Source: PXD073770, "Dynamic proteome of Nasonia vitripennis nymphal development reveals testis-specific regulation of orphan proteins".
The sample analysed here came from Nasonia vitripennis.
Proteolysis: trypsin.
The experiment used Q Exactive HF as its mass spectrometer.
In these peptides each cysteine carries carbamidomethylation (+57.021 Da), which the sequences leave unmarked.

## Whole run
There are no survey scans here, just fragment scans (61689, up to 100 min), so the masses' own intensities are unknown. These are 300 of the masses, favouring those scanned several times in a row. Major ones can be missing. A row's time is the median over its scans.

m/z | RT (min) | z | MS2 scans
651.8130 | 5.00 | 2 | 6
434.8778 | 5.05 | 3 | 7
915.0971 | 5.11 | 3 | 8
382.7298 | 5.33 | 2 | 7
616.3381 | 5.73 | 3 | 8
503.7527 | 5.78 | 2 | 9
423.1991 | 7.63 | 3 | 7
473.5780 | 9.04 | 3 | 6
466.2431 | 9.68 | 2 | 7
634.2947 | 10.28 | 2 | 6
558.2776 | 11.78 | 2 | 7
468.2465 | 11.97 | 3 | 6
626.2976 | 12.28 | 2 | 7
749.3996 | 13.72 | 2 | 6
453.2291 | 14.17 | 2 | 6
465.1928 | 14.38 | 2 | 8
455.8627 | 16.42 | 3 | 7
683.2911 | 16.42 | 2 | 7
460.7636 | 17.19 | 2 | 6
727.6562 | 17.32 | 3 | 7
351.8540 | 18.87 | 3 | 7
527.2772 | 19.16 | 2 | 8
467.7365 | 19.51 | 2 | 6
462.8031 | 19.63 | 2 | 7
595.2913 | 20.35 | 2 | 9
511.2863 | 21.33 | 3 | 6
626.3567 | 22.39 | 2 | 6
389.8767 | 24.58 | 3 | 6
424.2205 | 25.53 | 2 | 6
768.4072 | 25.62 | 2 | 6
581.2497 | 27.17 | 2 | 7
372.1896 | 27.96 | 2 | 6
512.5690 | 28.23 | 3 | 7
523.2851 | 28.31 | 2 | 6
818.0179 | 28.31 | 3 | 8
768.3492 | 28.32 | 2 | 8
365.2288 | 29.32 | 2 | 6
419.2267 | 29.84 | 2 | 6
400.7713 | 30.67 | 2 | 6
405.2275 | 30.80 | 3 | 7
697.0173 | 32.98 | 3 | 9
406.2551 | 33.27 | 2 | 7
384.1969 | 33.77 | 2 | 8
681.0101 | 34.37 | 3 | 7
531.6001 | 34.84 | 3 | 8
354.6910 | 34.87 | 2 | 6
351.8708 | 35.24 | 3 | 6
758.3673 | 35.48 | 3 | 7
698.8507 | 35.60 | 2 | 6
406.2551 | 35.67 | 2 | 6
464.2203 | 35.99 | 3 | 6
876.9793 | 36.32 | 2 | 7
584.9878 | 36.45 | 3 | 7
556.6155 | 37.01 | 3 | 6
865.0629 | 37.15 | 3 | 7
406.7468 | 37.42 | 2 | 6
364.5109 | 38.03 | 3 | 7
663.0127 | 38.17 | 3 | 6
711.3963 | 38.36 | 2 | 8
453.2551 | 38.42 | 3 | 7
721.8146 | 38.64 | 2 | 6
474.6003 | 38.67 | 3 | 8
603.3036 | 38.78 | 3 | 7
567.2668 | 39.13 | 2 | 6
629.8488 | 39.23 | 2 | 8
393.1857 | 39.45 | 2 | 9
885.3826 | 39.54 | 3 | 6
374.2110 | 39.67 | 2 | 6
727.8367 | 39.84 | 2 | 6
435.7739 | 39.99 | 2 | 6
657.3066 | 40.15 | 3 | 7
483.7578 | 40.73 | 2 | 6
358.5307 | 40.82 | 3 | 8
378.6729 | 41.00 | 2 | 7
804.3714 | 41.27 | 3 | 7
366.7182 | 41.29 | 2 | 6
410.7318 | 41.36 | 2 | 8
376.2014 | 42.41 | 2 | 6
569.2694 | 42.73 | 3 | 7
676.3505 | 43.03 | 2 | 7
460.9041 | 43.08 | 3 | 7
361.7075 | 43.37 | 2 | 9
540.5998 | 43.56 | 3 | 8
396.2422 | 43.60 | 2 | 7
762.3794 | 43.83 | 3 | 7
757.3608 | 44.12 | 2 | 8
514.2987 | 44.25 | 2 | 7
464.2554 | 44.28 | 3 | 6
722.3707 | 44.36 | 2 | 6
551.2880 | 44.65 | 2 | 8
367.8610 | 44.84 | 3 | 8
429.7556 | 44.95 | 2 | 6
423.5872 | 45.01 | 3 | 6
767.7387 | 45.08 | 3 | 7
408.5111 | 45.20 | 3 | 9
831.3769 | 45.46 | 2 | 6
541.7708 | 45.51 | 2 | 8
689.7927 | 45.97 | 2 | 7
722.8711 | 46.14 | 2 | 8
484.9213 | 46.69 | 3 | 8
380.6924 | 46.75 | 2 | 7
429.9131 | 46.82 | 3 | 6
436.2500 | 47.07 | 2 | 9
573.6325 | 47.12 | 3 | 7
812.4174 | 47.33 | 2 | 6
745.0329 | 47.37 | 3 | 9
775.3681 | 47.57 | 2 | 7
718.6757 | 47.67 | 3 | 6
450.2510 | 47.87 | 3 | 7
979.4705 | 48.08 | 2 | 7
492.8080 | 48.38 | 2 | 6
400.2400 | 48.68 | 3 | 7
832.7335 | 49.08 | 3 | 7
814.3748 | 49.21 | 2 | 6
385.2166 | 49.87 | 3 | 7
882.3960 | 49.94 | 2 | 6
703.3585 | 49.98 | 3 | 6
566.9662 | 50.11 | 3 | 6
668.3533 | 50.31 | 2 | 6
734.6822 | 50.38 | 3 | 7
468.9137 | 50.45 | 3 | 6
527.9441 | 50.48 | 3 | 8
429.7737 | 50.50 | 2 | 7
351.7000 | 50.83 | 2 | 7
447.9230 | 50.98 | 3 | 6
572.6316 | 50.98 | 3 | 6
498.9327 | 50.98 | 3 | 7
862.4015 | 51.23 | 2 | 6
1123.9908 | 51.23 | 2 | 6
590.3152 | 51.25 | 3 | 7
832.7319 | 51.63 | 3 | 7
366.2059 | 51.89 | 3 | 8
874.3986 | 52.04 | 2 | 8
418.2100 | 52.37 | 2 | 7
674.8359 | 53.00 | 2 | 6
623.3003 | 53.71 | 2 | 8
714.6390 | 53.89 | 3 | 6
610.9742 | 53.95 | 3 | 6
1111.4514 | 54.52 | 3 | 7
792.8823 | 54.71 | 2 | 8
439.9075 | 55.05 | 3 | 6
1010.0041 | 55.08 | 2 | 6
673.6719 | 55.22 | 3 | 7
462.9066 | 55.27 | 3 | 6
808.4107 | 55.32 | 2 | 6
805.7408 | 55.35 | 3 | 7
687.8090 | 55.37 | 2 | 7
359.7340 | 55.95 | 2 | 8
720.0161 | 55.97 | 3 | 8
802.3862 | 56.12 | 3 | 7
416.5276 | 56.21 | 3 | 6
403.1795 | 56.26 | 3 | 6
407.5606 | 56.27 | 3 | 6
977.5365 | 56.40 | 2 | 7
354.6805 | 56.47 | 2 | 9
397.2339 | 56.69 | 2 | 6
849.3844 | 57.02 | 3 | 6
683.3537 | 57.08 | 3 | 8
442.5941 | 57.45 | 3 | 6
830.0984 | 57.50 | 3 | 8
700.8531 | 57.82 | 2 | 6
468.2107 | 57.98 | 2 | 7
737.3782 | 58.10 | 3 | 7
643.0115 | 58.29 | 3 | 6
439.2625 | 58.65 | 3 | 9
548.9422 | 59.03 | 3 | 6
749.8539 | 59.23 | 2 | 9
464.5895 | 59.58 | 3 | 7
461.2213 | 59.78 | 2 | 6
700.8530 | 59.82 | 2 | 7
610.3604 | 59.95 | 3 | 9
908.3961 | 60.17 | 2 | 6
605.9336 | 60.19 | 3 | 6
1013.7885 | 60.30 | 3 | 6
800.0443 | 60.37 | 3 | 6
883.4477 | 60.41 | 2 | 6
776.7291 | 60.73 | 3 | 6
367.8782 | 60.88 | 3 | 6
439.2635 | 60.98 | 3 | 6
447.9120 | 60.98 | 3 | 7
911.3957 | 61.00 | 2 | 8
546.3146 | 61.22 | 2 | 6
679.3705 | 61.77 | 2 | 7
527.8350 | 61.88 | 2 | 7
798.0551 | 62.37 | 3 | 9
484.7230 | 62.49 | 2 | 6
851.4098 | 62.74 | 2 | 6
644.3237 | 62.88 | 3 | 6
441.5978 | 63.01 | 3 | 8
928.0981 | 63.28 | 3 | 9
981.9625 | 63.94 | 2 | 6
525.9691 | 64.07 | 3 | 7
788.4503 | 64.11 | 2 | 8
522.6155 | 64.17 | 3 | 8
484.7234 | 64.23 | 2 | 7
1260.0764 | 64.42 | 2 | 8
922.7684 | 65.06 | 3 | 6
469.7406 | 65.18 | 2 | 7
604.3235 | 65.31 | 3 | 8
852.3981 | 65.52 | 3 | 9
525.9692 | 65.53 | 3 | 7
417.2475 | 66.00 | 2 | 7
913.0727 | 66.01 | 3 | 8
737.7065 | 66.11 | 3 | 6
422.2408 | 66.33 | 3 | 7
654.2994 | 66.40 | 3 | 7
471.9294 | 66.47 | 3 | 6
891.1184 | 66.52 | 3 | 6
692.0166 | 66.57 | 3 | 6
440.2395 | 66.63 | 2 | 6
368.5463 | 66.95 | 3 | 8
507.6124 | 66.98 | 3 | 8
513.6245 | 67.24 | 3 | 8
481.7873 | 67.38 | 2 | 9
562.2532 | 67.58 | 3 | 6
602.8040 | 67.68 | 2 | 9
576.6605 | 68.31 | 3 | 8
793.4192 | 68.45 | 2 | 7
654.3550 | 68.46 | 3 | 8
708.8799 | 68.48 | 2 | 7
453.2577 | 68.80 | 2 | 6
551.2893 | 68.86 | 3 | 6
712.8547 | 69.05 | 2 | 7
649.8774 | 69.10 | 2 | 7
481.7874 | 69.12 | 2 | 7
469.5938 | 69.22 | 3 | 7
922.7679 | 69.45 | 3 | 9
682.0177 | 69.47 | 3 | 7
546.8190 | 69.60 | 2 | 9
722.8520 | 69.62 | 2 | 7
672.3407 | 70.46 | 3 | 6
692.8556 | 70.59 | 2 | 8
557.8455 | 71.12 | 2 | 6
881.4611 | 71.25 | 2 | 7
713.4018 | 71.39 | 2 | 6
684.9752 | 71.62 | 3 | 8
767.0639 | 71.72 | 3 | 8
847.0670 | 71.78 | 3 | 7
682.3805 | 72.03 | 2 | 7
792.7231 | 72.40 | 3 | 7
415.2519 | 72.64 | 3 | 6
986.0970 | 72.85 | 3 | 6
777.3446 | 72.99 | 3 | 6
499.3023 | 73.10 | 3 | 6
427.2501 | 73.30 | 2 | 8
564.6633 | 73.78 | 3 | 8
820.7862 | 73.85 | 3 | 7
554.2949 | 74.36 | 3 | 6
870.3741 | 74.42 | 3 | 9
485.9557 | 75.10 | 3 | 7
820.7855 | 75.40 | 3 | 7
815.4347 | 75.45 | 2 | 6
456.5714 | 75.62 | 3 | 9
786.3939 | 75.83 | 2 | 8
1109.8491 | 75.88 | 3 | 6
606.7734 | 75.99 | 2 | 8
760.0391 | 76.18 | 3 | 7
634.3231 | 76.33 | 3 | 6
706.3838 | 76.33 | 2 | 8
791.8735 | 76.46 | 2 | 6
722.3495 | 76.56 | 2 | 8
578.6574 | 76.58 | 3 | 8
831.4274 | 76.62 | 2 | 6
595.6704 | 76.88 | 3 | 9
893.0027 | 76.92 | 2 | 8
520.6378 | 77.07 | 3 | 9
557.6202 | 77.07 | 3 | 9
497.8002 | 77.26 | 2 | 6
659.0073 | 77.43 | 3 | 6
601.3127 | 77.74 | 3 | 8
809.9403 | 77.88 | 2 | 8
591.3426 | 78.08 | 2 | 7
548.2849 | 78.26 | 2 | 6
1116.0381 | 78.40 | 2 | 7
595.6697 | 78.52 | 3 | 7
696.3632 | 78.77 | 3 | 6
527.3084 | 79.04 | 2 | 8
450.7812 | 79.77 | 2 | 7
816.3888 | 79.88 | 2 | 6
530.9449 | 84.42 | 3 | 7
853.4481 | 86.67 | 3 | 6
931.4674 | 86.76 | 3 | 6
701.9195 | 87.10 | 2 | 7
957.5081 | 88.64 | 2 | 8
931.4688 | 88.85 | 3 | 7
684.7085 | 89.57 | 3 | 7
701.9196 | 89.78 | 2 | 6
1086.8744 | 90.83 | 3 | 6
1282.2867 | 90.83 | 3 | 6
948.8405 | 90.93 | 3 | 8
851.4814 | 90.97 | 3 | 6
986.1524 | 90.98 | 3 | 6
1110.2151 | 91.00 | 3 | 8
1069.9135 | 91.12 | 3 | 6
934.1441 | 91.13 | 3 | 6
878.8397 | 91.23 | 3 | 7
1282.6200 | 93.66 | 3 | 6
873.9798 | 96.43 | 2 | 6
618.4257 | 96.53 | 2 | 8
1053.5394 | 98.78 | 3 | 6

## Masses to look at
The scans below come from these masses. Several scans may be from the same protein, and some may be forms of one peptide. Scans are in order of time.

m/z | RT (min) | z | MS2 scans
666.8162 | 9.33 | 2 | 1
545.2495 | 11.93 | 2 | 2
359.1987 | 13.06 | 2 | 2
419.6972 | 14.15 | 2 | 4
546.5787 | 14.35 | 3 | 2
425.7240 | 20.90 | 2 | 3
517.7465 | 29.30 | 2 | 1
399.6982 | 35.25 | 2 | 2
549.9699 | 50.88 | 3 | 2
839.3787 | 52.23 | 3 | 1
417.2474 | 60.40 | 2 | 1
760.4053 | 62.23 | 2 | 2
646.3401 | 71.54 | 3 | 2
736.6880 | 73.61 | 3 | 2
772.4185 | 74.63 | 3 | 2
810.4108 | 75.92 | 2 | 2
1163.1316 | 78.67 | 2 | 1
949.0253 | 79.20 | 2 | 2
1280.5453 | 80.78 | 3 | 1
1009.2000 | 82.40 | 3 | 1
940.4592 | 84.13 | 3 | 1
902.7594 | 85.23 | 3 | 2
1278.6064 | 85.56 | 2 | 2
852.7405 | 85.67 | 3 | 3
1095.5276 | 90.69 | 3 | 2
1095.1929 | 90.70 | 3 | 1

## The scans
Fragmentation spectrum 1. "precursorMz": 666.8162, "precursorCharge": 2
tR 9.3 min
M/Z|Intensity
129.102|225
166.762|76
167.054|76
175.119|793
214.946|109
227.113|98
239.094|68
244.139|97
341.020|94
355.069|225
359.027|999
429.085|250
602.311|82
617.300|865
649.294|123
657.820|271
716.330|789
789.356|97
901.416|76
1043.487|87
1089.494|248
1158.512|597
Fragment assignments:
175.119 → y1 +R
617.300 → y7
789.356 → y9 +GD
1089.494 → y13
244.139 → b2 +SR
716.330 → b8
901.416 → b11 +AGG
1043.487 → b13 +AA
1158.512 → b14 +D
227.113 → b2-NH3
657.820 → precursor-H2O++
Suggested sequence: SRGGSVGDAGGAADR
Match confidence: fairly high
Also possible: none in contention

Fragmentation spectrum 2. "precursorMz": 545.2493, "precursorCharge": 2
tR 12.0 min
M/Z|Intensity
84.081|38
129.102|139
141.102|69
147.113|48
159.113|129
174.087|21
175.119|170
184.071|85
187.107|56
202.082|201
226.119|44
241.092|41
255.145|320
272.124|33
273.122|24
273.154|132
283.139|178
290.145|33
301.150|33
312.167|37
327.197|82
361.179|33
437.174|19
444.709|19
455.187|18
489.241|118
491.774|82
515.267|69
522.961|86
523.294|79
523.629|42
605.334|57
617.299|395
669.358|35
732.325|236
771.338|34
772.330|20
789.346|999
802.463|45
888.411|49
Compared with scan 1, the neutral mass is about 243.13 Da lighter. Shared peaks include that scan's y1, y7 and y9.
Fragment assignments:
175.119 → y1 +R
290.145 → y2 +D
361.179 → y3 +A
489.241 → y5 +GA
617.299 → y7 +AG
732.325 → y8 +D
789.346 → y9 +G
888.411 → y10 +V
444.709 → y10++
202.082 → b3 +GGS
301.150 → b4 +V
273.122 → y2-NH3
771.338 → y9-H2O
772.330 → y9-NH3
184.071 → b3-H2O
283.139 → b4-H2O
455.187 → b6-H2O
174.087 → a3
273.154 → a4
159.113 → internal SV-CO
187.107 → internal SV
272.124 → internal VGD
Suggested sequence: GGSVGDAGGAADR
Match confidence: high
Also possible: none in contention

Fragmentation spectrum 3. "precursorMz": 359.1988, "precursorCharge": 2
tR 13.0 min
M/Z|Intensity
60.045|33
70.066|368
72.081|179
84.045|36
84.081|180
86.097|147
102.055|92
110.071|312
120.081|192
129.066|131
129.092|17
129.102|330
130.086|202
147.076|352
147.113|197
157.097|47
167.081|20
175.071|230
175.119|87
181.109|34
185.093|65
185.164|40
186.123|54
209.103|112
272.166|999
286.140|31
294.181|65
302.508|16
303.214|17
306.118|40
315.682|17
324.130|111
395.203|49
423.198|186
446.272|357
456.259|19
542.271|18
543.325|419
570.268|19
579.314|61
Fragment assignments:
175.119 → y1 +R
446.272 → y4 +SAL
543.325 → y5 +P
272.166 → y5++
315.682 → y6++ +S
175.071 → b2 +SS
60.045 → a1
147.076 → a2
157.097 → internal SP-CO
167.081 → internal SP-H2O
185.093 → internal SP
70.066 → imm P
86.097 → imm L/I
Suggested sequence: SSPSALR
Match confidence: fairly high
Also possible: none in contention

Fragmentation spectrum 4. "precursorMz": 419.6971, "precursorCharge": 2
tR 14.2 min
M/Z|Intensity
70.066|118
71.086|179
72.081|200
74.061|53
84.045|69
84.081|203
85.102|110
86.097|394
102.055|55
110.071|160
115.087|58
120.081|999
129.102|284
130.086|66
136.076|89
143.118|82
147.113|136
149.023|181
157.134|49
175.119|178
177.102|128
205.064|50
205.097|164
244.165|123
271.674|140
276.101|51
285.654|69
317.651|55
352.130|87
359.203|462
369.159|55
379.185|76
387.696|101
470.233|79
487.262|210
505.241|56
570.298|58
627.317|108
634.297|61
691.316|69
Fragment assignments:
175.119 → y1 +R
359.203 → y3 +PS
487.262 → y4 +Q
634.297 → y5 +M(ox)
317.651 → y5++
691.316 → y6 +G
205.097 → b2 +FG
352.130 → b3 +M(ox)
470.233 → y4-NH3
570.298 → y5-CH4SO
285.654 → y5-CH4SO++
627.317 → y6-CH4SO
177.102 → a2
387.696 → precursor-CH4SO++
205.064 → internal GM(ox)
276.101 → internal M(ox)Q
70.066 → imm P
84.045 → imm Q-NH3
120.081 → imm F
Suggested sequence: FGM(ox)QPSR
Match confidence: high
Also possible: none in contention

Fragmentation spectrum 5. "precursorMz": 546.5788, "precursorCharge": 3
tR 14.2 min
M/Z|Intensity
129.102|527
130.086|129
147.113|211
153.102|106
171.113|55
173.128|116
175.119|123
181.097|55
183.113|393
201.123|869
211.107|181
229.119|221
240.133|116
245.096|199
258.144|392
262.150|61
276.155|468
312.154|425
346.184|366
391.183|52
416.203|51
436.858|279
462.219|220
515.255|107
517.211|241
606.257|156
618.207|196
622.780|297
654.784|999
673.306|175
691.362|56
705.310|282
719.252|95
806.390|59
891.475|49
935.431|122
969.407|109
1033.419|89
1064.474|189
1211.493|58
Fragment assignments: none made
Suggested sequence: unidentified

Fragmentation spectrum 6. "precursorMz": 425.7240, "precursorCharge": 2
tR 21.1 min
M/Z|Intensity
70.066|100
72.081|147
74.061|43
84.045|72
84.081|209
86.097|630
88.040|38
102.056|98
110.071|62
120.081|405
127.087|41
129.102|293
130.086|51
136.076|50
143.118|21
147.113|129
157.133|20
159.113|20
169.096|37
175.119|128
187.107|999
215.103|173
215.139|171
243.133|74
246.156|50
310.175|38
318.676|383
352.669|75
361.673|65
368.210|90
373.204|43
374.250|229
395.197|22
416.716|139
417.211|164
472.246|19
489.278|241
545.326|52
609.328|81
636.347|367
Fragment assignments:
175.119 → y1 +R
246.156 → y2 +A
374.250 → y3 +K
489.278 → y4 +D
636.347 → y5 +F
318.676 → y5++
368.210 → y6++ +V
215.103 → b2 +DV
472.246 → y4-NH3
88.040 → a1
187.107 → a2
416.716 → precursor-H2O++
417.211 → precursor-NH3++
72.081 → imm V
84.081 → imm K-NH3
120.081 → imm F
Suggested sequence: DVFDKAR
Match confidence: high
Also possible: none in contention

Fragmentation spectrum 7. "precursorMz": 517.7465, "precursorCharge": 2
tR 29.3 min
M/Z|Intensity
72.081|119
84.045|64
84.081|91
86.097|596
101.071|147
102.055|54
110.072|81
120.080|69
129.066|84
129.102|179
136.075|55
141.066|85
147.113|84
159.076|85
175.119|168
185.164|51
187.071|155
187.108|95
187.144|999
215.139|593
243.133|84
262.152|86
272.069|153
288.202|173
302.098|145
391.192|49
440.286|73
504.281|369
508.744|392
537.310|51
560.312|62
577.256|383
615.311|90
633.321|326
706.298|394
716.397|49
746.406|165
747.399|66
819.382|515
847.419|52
Fragment assignments:
175.119 → y1 +R
288.202 → y2 +I
504.281 → y4 +SE
633.321 → y5 +E
746.406 → y6 +I
615.311 → y5-H2O
272.069 → b2-NH3
101.071 → a1
508.744 → precursor-H2O++
84.045 → imm E-H2O
86.097 → imm L/I
102.055 → imm E
Suggested sequence: QCIESEIR
Match confidence: fairly high
Also possible: none in contention
Probable second peptide in the scan: TLLEGEESR (2+, m/z 517.26): b2 215.139, y2 262.152, y3 391.192, y5 577.256, y6 706.298, y7 819.382

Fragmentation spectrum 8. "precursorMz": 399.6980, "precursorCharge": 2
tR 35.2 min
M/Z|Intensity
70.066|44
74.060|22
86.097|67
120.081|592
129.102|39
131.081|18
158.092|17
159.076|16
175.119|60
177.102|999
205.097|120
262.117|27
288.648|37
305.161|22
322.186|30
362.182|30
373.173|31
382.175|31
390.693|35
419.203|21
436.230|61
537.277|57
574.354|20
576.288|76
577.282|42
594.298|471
Fragment assignments:
175.119 → y1 +R
322.186 → y2 +F
436.230 → y3 +N
537.277 → y4 +T
594.298 → y5 +G
205.097 → b2 +GF
262.117 → b3 +G
158.092 → y1-NH3
305.161 → y2-NH3
419.203 → y3-NH3
576.288 → y5-H2O
288.648 → y5-H2O++
362.182 → y6-H2O++
177.102 → a2
390.693 → precursor-H2O++
131.081 → internal GT-CO
159.076 → internal GT
74.060 → imm T
120.081 → imm F
Suggested sequence: GFGTNFR
Match confidence: high
Also possible: none in contention

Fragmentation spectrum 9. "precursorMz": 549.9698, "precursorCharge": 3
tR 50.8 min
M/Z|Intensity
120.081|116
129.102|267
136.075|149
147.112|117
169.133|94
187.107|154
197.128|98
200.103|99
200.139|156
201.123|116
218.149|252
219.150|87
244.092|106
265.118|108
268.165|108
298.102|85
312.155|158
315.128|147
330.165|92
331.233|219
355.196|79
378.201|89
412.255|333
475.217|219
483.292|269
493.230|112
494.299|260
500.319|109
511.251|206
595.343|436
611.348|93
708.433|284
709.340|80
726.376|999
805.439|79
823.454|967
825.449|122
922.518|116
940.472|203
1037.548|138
Fragment assignments:
147.112 → y1 +K
218.149 → y2 +A
331.233 → y3 +I
494.299 → y4 +Y
595.343 → y5 +T
708.433 → y6 +L
823.454 → y7 +D
922.518 → y8 +V
1037.548 → y9 +D
412.255 → b4
483.292 → b5 +A
611.348 → b6 +Q
726.376 → b7 +D
825.449 → b8 +V
940.472 → b9 +D
129.102 → y1-H2O
200.139 → y2-H2O
201.123 → y2-NH3
805.439 → y7-H2O
169.133 → internal PV-CO
197.128 → internal PV
200.103 → internal AQ
244.092 → internal QD
265.118 → internal TY
268.165 → internal PVA
312.155 → internal DLT-H2O
315.128 → internal AQD
330.165 → internal DLT
355.196 → internal SPVA
378.201 → internal LTY
493.230 → internal DLTY
511.251 → internal PVAQD
136.075 → imm Y
Suggested sequence: KSPVAQDVDLTYIAK
Match confidence: high
Also possible: none in contention

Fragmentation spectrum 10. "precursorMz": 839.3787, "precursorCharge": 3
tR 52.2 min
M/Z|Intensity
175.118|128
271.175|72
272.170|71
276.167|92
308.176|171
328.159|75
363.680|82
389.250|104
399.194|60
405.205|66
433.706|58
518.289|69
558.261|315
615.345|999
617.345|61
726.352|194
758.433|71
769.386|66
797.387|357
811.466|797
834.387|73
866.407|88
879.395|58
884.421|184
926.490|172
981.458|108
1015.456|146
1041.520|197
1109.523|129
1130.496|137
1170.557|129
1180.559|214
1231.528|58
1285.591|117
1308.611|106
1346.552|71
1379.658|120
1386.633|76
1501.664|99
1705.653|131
Fragment assignments:
175.118 → y1 +R
276.167 → y2 +T
389.250 → y3 +I
518.289 → y4 +E
615.345 → y5 +P
308.176 → y5++
811.466 → y7 +PV
926.490 → y8 +D
1041.520 → y9 +D
1170.557 → y10 +E
1285.591 → y11 +D
1386.633 → y12 +T
1501.664 → y13 +D
558.261 → b5
328.159 → b6++ +P
726.352 → b7 +A
363.680 → b7++
797.387 → b8 +A
399.194 → b8++
884.421 → b9 +S
1015.456 → b10 +M
1130.496 → b11 +D
1231.528 → b12 +T
1346.552 → b13 +D
1705.653 → b16 +EDD
866.407 → b9-H2O
433.706 → b9-H2O++
Suggested sequence: ERASNPAASMDTDEDDPVPEITR
Match confidence: high
Also possible: none in contention

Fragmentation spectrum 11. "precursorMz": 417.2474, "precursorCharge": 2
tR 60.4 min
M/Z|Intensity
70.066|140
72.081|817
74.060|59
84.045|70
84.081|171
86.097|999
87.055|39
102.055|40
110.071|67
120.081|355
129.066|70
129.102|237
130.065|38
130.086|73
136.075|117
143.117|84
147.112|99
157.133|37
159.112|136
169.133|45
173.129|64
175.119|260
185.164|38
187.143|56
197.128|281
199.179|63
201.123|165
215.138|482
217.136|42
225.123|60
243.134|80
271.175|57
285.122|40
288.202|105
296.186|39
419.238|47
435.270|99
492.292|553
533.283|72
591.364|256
Fragment assignments:
175.119 → y1 +R
288.202 → y2 +L
435.270 → y3 +F
492.292 → y4 +G
591.364 → y5 +V
296.186 → y5++
243.134 → b2 +EI
271.175 → y2-NH3
225.123 → b2-H2O
102.055 → a1
215.138 → a2
72.081 → imm V
84.045 → imm E-H2O
86.097 → imm L/I
120.081 → imm F
Suggested sequence: EIVGFLR
Match confidence: fairly high
Also possible: none in contention

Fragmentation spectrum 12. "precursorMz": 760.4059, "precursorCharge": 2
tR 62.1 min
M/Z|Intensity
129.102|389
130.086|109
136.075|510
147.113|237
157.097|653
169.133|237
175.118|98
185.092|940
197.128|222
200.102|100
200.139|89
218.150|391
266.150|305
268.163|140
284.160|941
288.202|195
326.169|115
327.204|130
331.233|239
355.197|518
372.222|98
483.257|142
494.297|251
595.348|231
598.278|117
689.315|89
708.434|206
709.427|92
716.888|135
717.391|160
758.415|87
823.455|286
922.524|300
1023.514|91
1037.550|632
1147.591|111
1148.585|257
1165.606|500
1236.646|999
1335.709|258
Against scan 9, the neutral mass is about 128.09 Da lighter. Recurring here: scan 9's y2, y3, y4, y5, y6, y7, y8 and y9. Shifted by that mass: scan 9's b4 to 284.160 (b3 here), b5 to 355.197 (b4 here), b6 to 483.257 (b5 here), b7 to 598.278 (b6 here).
Fragment assignments:
147.113 → y1 +K
218.150 → y2 +A
331.233 → y3 +I
494.297 → y4 +Y
595.348 → y5 +T
708.434 → y6 +L
823.455 → y7 +D
922.524 → y8 +V
1037.550 → y9 +D
1165.606 → y10 +Q
1236.646 → y11 +A
1335.709 → y12 +V
716.888 → y13++ +P
185.092 → b2 +SP
284.160 → b3 +V
355.197 → b4 +A
483.257 → b5 +Q
598.278 → b6 +D
129.102 → y1-H2O
130.086 → y1-NH3
200.139 → y2-H2O
1147.591 → y10-H2O
1148.585 → y10-NH3
266.150 → b3-H2O
157.097 → a2
327.204 → a4
169.133 → internal PV-CO
197.128 → internal PV
200.102 → internal AQ
268.163 → internal PVA
136.075 → imm Y
717.391 → y13++ isotope
Suggested sequence: SPVAQDVDLTYIAK
Match confidence: high
Also possible: none in contention

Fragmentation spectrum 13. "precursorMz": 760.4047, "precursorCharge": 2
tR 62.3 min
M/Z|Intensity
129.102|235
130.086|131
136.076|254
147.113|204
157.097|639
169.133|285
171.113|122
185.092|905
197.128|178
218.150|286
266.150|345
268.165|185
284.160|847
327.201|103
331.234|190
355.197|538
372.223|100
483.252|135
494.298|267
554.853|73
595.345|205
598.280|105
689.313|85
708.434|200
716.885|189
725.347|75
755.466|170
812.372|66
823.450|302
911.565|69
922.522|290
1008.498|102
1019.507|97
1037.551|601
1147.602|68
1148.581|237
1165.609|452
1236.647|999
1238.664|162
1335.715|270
The same precursor as scan 12 and at about the same time. Recurring here: that scan's y6, y7, y8, y9, y10, y11, y12 and y13++.
Fragment assignments:
147.113 → y1 +K
218.150 → y2 +A
331.234 → y3 +I
494.298 → y4 +Y
595.345 → y5 +T
708.434 → y6 +L
823.450 → y7 +D
922.522 → y8 +V
1037.551 → y9 +D
1165.609 → y10 +Q
1236.647 → y11 +A
1335.715 → y12 +V
716.885 → y13++ +P
185.092 → b2 +SP
284.160 → b3 +V
355.197 → b4 +A
483.252 → b5 +Q
598.280 → b6 +D
812.372 → b8 +VD
129.102 → y1-H2O
130.086 → y1-NH3
1147.602 → y10-H2O
1148.581 → y10-NH3
266.150 → b3-H2O
1008.498 → b10-H2O
157.097 → a2
327.201 → a4
169.133 → internal PV-CO
171.113 → internal VA
197.128 → internal PV
268.165 → internal PVA
136.076 → imm Y
Suggested sequence: SPVAQDVDLTYIAK
Match confidence: high
Also possible: none in contention

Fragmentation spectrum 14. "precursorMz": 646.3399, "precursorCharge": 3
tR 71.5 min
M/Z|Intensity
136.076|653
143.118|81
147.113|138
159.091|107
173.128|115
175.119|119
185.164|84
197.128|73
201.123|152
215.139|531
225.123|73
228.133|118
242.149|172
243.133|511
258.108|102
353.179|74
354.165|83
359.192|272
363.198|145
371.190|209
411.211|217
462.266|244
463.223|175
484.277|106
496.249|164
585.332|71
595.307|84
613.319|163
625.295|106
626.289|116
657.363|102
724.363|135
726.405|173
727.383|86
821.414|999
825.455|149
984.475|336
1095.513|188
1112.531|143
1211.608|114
Fragment assignments:
147.113 → y1 +K
359.192 → y3 +PD
496.249 → y4 +H
625.295 → y5 +E
724.363 → y6 +V
821.414 → y7 +P
411.211 → y7++
984.475 → y8 +Y
1112.531 → y9 +Q
1211.608 → y10 +V
243.133 → b2 +LE
484.277 → b4 +LQ
613.319 → b5 +E
726.405 → b6 +L
1095.513 → y9-NH3
225.123 → b2-H2O
595.307 → b5-H2O
215.139 → a2
197.128 → internal PV
228.133 → internal VQ
242.149 → internal LQ
258.108 → internal QE
353.179 → internal ELQ-H2O
371.190 → internal ELQ
136.076 → imm Y
Suggested sequence: LELQELVQYPVEHPDK
Match confidence: high
Also possible: none in contention

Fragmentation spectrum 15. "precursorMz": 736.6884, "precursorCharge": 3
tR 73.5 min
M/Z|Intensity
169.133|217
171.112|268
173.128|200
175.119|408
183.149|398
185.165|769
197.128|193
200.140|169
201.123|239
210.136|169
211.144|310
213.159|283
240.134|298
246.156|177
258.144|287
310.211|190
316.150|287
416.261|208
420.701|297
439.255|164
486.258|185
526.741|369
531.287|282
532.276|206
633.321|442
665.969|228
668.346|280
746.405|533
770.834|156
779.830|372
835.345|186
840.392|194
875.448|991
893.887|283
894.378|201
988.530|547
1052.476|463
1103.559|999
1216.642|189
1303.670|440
Fragment assignments: none made
Suggested sequence: no reliable match

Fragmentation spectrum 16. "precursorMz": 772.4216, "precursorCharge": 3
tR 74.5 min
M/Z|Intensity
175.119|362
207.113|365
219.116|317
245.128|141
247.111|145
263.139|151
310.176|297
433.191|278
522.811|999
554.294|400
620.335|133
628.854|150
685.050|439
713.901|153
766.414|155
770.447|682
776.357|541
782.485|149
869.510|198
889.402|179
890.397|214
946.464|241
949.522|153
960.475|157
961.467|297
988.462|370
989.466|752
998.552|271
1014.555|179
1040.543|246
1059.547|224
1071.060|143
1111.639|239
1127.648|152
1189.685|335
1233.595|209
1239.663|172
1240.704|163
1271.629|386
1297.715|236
Fragment assignments:
175.119 → y1 +R
522.811 → y9++
628.854 → y11++ +PD
713.901 → y13++ +GI
770.447 → y14++ +I
685.050 → y18+++
776.357 → b6
946.464 → b8 +IG
1059.547 → b9 +I
1271.629 → b11 +PD
1071.060 → b19++
782.485 → y6-NH3
1239.663 → y11-NH3
620.335 → y11-NH3++
766.414 → precursor-H2O+++
Suggested sequence: FDREIDIGIPDSTGRLEILR
Match confidence: fairly high
Also possible: none in contention
Probable second peptide in the scan: M(ox)VWIESPTNPLLK (2+, m/z 772.42): b2 247.111, b3 433.191, y8 869.510, y9 998.552, y10 1111.639, y11 1297.715

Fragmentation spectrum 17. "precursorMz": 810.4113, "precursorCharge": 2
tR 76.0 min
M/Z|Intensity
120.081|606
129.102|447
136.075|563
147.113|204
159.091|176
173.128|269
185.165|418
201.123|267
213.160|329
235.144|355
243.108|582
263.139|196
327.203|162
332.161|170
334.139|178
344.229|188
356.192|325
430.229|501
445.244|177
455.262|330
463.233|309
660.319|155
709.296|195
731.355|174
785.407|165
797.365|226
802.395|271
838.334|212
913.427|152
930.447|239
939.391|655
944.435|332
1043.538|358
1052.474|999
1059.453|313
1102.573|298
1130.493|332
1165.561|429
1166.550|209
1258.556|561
Fragment assignments:
147.113 → y1 +K
463.233 → y5
709.296 → y7 +MD
939.391 → y9 +TE
1052.474 → y10 +L
1165.561 → y11 +I
213.160 → b2 +VI
327.203 → b3 +N
455.262 → b4 +Q
129.102 → y1-H2O
201.123 → y2-NH3
185.165 → a2
356.192 → internal INQ
Suggested sequence: VINQILTEMDGMGAK
Match confidence: high
Also possible: none in contention
Probable second peptide in the scan: YSIGAADFGEYICR (2+, m/z 811.36): y6 797.365, y7 944.435, y8 1059.453, y9 1130.493, y11 1258.556

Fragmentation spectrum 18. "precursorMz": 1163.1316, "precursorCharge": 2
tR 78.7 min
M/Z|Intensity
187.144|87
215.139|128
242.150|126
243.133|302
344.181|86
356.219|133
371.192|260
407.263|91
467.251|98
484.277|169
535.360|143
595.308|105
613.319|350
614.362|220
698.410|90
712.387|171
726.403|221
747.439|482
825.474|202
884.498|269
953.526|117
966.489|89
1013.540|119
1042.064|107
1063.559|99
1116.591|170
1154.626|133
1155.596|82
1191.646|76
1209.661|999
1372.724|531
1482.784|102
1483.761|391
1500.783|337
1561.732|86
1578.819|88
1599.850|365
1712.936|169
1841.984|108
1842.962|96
Against scan 14, the neutral mass is about 388.25 Da heavier. The peaks in common include that scan's b2, b4, b5 and b6. Shifted by that mass: that scan's y1 to 535.360 (y4 here), y3 to 747.439 (y6 here), y4 to 884.498 (y7 here), y5 to 1013.540 (y8 here), y7 to 1209.661 (y10 here).
Fragment assignments:
407.263 → y3 +FLK
535.360 → y4 +K
747.439 → y6 +PD
884.498 → y7 +H
1013.540 → y8 +E
1209.661 → y10 +PV
1372.724 → y11 +Y
1500.783 → y12 +Q
1599.850 → y13 +V
1712.936 → y14 +L
1841.984 → y15 +E
1042.064 → y17++ +LQ
243.133 → b2 +LE
356.219 → b3 +L
484.277 → b4 +Q
613.319 → b5 +E
726.403 → b6 +L
825.474 → b7 +V
953.526 → b8 +Q
1116.591 → b9 +Y
1578.819 → b13
1191.646 → y10-H2O
1482.784 → y12-H2O
1483.761 → y12-NH3
467.251 → b4-NH3
595.308 → b5-H2O
215.139 → a2
698.410 → a6
242.150 → internal LQ
371.192 → internal ELQ
Suggested sequence: LELQELVQYPVEHPDKFLK
Match confidence: high
Also possible: none in contention

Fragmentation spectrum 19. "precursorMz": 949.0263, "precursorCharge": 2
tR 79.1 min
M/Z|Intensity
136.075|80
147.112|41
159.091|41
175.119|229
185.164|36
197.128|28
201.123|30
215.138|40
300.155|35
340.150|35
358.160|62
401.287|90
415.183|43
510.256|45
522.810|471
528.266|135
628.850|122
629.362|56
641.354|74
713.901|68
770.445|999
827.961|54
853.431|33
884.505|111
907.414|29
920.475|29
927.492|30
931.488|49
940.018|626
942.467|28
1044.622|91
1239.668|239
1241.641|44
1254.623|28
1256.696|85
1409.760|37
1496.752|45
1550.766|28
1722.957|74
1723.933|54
Compared with scan 16, this peptide measures about 418.20 Da lighter. Recurring here: scan 16's y1, y9++, y11++, y13++ and y14++. Moved by the same mass: that scan's b6 to 358.160 (b3 here), b8 to 528.266 (b5 here), b9 to 641.354 (b6 here), b11 to 853.431 (b8 here).
Fragment assignments:
175.119 → y1 +R
401.287 → y3 +IL
1044.622 → y9
522.810 → y9++
1256.696 → y11 +PD
628.850 → y11++
713.901 → y13++ +GI
770.445 → y14++ +I
827.961 → y15++ +D
884.505 → y16++ +I
358.160 → b3 +EID
528.266 → b5 +IG
641.354 → b6 +I
853.431 → b8 +PD
1254.623 → b12
1496.752 → b14 +LE
1239.668 → y11-NH3
1409.760 → y13-NH3
340.150 → b3-H2O
510.256 → b5-H2O
215.138 → a2
940.018 → precursor-H2O++
Suggested sequence: EIDIGIPDSTGRLEILR
Match confidence: high
Also possible: none in contention

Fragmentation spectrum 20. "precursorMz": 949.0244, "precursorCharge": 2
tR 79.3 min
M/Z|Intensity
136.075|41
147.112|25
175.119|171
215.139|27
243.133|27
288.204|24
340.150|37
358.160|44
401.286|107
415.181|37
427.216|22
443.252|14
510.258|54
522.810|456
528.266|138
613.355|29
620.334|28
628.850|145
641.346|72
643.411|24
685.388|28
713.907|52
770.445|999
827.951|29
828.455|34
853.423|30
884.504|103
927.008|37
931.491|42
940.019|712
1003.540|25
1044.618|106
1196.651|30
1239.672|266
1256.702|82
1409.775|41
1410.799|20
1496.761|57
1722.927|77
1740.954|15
Same precursor as scan 19 and at about the same time. Shared peaks include that scan's y9, y9++, y11, y11++, y13++, y14++, y15++ and y16++.
Fragment assignments:
175.119 → y1 +R
288.204 → y2 +L
401.286 → y3 +I
643.411 → y5 +LE
1044.618 → y9
522.810 → y9++
1256.702 → y11 +PD
628.850 → y11++
685.388 → y12++ +I
713.907 → y13++ +G
770.445 → y14++ +I
827.951 → y15++ +D
884.504 → y16++ +I
243.133 → b2 +EI
358.160 → b3 +D
528.266 → b5 +IG
641.346 → b6 +I
853.423 → b8 +PD
1496.761 → b14
1722.927 → b16 +IL
1239.672 → y11-NH3
620.334 → y11-NH3++
1409.775 → y13-NH3
340.150 → b3-H2O
510.258 → b5-H2O
215.139 → a2
613.355 → a6
940.019 → precursor-H2O++
828.455 → y15++ isotope
Suggested sequence: EIDIGIPDSTGRLEILR
Match confidence: high
Also possible: none in contention

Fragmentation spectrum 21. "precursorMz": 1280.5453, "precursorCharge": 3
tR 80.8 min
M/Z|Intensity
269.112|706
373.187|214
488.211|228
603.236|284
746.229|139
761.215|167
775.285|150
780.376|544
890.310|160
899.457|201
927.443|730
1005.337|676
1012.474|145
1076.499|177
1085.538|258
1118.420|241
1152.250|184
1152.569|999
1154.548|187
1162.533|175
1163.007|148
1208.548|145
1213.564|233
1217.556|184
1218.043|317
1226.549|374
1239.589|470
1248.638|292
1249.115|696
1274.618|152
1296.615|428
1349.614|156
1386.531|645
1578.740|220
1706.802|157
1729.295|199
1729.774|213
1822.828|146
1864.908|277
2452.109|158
Fragment assignments:
269.112 → y2 +YS
1386.531 → y12
780.376 → b7
927.443 → b8 +F
1152.569 → b10 +PQ
1239.589 → b11 +S
1296.615 → b12 +G
1578.740 → b16
1706.802 → b17 +Q
1012.474 → b20++ +DTT
1076.499 → b21++ +Q
1162.533 → b23++ +GD
2452.109 → b24 +Q
1226.549 → b24++
1217.556 → b24-H2O++
1218.043 → b24-NH3++
899.457 → a8
373.187 → internal FPQ
488.211 → internal DQPF
603.236 → internal PFQDD
Suggested sequence: GFGTNFRFPQSGPGGAQDTTQGDQPFQDDGDDDLYS selected as M+2
Match confidence: fairly high
Also possible: none in contention

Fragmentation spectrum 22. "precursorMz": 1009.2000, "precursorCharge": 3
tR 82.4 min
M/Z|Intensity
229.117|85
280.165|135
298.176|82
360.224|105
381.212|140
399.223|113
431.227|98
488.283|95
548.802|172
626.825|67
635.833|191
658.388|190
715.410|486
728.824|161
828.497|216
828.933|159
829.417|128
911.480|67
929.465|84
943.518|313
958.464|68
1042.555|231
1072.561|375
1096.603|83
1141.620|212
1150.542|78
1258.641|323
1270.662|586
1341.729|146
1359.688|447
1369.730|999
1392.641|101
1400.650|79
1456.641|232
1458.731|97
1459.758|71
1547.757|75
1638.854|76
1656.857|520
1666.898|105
Fragment assignments:
360.224 → y3 +NVK
488.283 → y4 +Q
658.388 → y6 +GL
715.410 → y7 +G
828.497 → y8 +I
943.518 → y9 +D
1072.561 → y10 +E
1258.641 → y11 +W
1359.688 → y12 +T
1656.857 → y15 +PTV
828.933 → y15++
929.465 → b9
1042.555 → b10 +I
1141.620 → b11 +V
1270.662 → b12 +E
635.833 → b12++
1369.730 → b13 +V
1666.898 → b16 +PTV
1638.854 → y15-H2O
626.825 → b12-H2O++
1341.729 → a13
229.117 → internal VE
280.165 → internal VPT-H2O
298.176 → internal VPT
399.223 → internal PTVT
Suggested sequence: SSPSALRETIVEVPTVTWEDIGGLQNVK
Match confidence: high
Also possible: none in contention

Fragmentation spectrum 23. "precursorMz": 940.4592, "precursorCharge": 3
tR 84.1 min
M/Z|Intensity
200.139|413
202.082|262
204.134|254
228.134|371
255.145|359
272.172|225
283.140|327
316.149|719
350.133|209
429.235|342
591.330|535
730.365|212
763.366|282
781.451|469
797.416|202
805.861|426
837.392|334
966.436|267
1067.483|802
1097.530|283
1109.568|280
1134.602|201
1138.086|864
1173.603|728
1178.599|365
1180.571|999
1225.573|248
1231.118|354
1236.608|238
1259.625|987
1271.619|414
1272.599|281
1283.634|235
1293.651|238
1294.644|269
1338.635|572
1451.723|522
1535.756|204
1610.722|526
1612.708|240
Fragment assignments:
591.330 → y6
837.392 → y8 +MD
966.436 → y9 +E
1067.483 → y10 +T
1180.571 → y11 +L
1293.651 → y12 +I
1535.756 → y14 +NQ
1109.568 → y21++
1138.086 → y22++ +G
1173.603 → y23++ +A
1231.118 → y24++ +D
1259.625 → y25++ +G
202.082 → b3 +GGS
1283.634 → b15
763.366 → b17++ +NQ
1272.599 → b27++
283.140 → b4-H2O
200.139 → internal AK
228.134 → internal IN
1294.644 → y12 isotope
Suggested sequence: GGSVGDAGGAADRVINQILTEMDGMGAKK selected as M+1
Match confidence: fairly high
Also possible: none in contention

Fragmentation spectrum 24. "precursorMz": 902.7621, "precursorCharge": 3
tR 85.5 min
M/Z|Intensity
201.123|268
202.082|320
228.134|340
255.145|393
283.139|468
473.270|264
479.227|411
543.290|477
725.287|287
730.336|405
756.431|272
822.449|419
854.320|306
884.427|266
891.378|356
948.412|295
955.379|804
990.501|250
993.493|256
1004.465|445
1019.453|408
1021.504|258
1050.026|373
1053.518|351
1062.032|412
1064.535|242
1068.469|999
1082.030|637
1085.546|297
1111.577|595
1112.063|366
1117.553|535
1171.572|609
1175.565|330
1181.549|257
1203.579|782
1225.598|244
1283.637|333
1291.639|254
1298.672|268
Fragment assignments:
479.227 → y5
725.287 → y7 +MD
955.379 → y9 +TE
1068.469 → y10 +L
1181.549 → y11 +I
1053.518 → y20++
1082.030 → y21++ +G
1117.553 → y22++ +A
1203.579 → y24++ +GD
202.082 → b3 +GGS
1283.637 → b15
201.123 → y2-NH3
1004.465 → y10-CH4SO
1050.026 → y21-CH4SO++
1085.546 → y22-CH4SO++
1171.572 → y24-CH4SO++
283.139 → b4-H2O
228.134 → internal IN
Suggested sequence: GGSVGDAGGAADRVINQILTEMDGM(ox)GAK
Match confidence: fairly high
Also possible: none in contention

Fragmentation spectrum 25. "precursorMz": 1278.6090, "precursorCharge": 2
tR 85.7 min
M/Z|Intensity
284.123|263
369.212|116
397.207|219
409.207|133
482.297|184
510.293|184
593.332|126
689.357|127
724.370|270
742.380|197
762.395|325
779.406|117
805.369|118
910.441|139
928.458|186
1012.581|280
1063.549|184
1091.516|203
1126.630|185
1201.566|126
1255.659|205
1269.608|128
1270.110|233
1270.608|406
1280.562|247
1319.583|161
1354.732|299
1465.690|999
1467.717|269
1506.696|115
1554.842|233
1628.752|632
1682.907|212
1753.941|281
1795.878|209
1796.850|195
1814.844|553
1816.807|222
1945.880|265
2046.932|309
Fragment assignments:
409.207 → y3 +FDK
779.406 → y6 +RDV
1063.549 → y9 +ANV
1465.690 → y13
1814.844 → y15 +W(ox)F
1945.880 → y16 +M
2046.932 → y17 +T
1201.566 → y20++ +ELL
284.123 → b3 +GPE
397.207 → b4 +L
510.293 → b5 +L
742.380 → b7 +TM
1091.516 → b9 +W(ox)F
1796.850 → y15-H2O
593.332 → b6-H2O
724.370 → b7-H2O
369.212 → a4
482.297 → a5
1269.608 → precursor-H2O++
1270.110 → precursor-NH3++
1270.608 → precursor-NH3++ isotope
Suggested sequence: GPELLTMW(ox)FGESEANVRDVFDK
Match confidence: fairly high
Also possible: GPELLTM(ox)WFGESEANVRDVFDK, very low
Positional isomers that this scan does not fully resolve.

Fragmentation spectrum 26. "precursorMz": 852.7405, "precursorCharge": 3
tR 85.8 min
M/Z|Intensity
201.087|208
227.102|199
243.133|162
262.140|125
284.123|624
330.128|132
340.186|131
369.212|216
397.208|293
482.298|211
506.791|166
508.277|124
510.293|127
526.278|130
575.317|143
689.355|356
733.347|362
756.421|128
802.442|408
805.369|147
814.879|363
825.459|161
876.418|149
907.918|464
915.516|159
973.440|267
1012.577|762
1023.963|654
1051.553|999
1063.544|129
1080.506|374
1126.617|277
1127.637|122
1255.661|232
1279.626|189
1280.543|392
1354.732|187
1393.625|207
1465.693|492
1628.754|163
The same neutral mass as scan 25, at another charge and at about the same time. A modification may sit on another residue here, which would move the fragments between the two sites. The peaks in common include that scan's b3, b4, b5, y9 and y13.
Fragment assignments:
262.140 → y2 +DK
508.277 → y4 +VF
1063.544 → y9
1279.626 → y11 +SE
1465.693 → y13 +GE
733.347 → y13++
973.440 → y16++ +M(ox)WF
1023.963 → y17++ +T
1080.506 → y18++ +L
284.123 → b3 +GPE
397.208 → b4 +L
510.293 → b5 +L
369.212 → a4
482.298 → a5
340.186 → internal PEL
Suggested sequence: GPELLTM(ox)WFGESEANVRDVFDK
Match confidence: fairly high
Also possible: none in contention

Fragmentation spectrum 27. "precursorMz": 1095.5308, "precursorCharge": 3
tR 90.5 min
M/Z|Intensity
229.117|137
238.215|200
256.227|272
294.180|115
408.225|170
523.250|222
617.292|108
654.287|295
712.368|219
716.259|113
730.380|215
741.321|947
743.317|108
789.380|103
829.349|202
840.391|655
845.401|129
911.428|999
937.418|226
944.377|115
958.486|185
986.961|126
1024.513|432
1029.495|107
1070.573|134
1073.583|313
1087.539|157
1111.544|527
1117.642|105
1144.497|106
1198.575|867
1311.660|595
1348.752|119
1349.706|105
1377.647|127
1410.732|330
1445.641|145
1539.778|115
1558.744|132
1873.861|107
Fragment assignments:
294.180 → y2 +FK
408.225 → y3 +N
523.250 → y4 +D
654.287 → y5 +M
741.321 → y6 +S
840.391 → y7 +V
911.428 → y8 +A
1024.513 → y9 +L
1111.544 → y10 +S
1198.575 → y11 +S
1311.660 → y12 +L
1410.732 → y13 +V
1539.778 → y14 +E
617.292 → b5
730.380 → b6 +I
845.401 → b7 +D
958.486 → b8 +L
1087.539 → b9 +E
1445.641 → b12 +DDQ
1558.744 → b13 +I
1873.861 → b16 +DAE
937.418 → b16++
986.961 → b17++ +V
712.368 → b6-H2O
229.117 → internal DL
Suggested sequence: EKMDLIDLEDDQIDAEVLSSLAVSMDNFK selected as M+1
Match confidence: high
Also possible: none in contention

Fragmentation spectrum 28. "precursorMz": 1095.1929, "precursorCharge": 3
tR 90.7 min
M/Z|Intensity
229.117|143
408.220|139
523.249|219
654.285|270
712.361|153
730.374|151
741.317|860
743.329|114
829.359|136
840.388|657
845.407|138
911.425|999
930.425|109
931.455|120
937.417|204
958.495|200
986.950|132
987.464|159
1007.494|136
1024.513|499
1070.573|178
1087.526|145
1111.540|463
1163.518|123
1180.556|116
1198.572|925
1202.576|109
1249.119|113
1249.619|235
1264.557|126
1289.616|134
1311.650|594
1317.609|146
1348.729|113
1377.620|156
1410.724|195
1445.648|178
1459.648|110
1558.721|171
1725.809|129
Fragment assignments:
408.220 → y3 +NFK
523.249 → y4 +D
654.285 → y5 +M
741.317 → y6 +S
840.388 → y7 +V
911.425 → y8 +A
1024.513 → y9 +L
1111.540 → y10 +S
1198.572 → y11 +S
1311.650 → y12 +L
1410.724 → y13 +V
1725.809 → y16 +DAE
1163.518 → y21++
730.374 → b6
845.407 → b7 +D
958.495 → b8 +L
1087.526 → b9 +E
1202.576 → b10 +D
1317.609 → b11 +D
1445.648 → b12 +Q
1558.721 → b13 +I
937.417 → b16++ +DAE
986.950 → b17++ +V
1007.494 → y9-NH3
1180.556 → y11-H2O
712.361 → b6-H2O
229.117 → internal DL
Suggested sequence: EKMDLIDLEDDQIDAEVLSSLAVSMDNFK
Match confidence: high
Also possible: none in contention

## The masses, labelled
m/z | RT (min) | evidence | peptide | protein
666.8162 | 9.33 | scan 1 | SRGGSVGDAGGAADR | vesicle-fusing ATPase (A0A7M7G6V3)
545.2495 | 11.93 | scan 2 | GGSVGDAGGAADR | vesicle-fusing ATPase (A0A7M7G6V3)
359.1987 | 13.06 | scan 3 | SSPSALR | vesicle-fusing ATPase (A0A7M7G6V3)
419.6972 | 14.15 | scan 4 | FGM(ox)QPSR | vesicle-fusing ATPase (A0A7M7G6V3)
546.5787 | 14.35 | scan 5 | unknown | -
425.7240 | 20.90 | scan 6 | DVFDKAR | vesicle-fusing ATPase (A0A7M7G6V3)
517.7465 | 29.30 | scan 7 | QCIESEIR | vesicle-fusing ATPase (A0A7M7G6V3)
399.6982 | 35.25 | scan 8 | GFGTNFR | vesicle-fusing ATPase (A0A7M7G6V3)
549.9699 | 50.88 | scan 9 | KSPVAQDVDLTYIAK | vesicle-fusing ATPase (A0A7M7G6V3)
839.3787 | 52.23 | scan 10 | ERASNPAASMDTDEDDPVPEITR | vesicle-fusing ATPase (A0A7M7G6V3)
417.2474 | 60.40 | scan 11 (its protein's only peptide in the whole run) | EIVGFLR | Ribosomal RNA-processing protein 42 (A0A7M7QEP9) (rests on one peptide)
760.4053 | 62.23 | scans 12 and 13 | SPVAQDVDLTYIAK | vesicle-fusing ATPase (A0A7M7G6V3)
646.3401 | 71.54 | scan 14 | LELQELVQYPVEHPDK | vesicle-fusing ATPase (A0A7M7G6V3)
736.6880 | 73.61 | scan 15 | unknown | -
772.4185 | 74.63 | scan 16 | FDREIDIGIPDSTGRLEILR | vesicle-fusing ATPase (A0A7M7G6V3)
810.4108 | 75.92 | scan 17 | VINQILTEMDGMGAK | vesicle-fusing ATPase (A0A7M7G6V3)
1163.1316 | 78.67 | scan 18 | LELQELVQYPVEHPDKFLK | vesicle-fusing ATPase (A0A7M7G6V3)
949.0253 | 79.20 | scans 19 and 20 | EIDIGIPDSTGRLEILR | vesicle-fusing ATPase (A0A7M7G6V3)
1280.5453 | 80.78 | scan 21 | GFGTNFRFPQSGPGGAQDTTQGDQPFQDDGDDDLYS selected as M+2 | vesicle-fusing ATPase (A0A7M7G6V3)
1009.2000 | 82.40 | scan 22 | SSPSALRETIVEVPTVTWEDIGGLQNVK | vesicle-fusing ATPase (A0A7M7G6V3)
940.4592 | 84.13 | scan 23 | GGSVGDAGGAADRVINQILTEMDGMGAKK selected as M+1 | vesicle-fusing ATPase (A0A7M7G6V3)
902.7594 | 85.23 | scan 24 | GGSVGDAGGAADRVINQILTEMDGM(ox)GAK | vesicle-fusing ATPase (A0A7M7G6V3)
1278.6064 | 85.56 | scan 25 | GPELLTMW(ox)FGESEANVRDVFDK (site uncertain) | vesicle-fusing ATPase (A0A7M7G6V3)
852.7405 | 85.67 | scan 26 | GPELLTM(ox)WFGESEANVRDVFDK | vesicle-fusing ATPase (A0A7M7G6V3)
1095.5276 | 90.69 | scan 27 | EKMDLIDLEDDQIDAEVLSSLAVSMDNFK selected as M+1 | vesicle-fusing ATPase (A0A7M7G6V3)
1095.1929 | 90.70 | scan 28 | EKMDLIDLEDDQIDAEVLSSLAVSMDNFK | vesicle-fusing ATPase (A0A7M7G6V3)

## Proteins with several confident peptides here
- Scans 1, 2, 3, 4, 6, 7, 8, 9, 10, 12, 13, 14, 16, 17, 18, 19, 20, 21, 22, 23, 24, 25, 26, 27 and 28: 21 peptides of vesicle-fusing ATPase (A0A7M7G6V3). These scans cover residues 361-380, 423-451, 457-510, 542-565, 583-613, 661-675, 699-706, 710-732 and 766-801 of its 801 residues.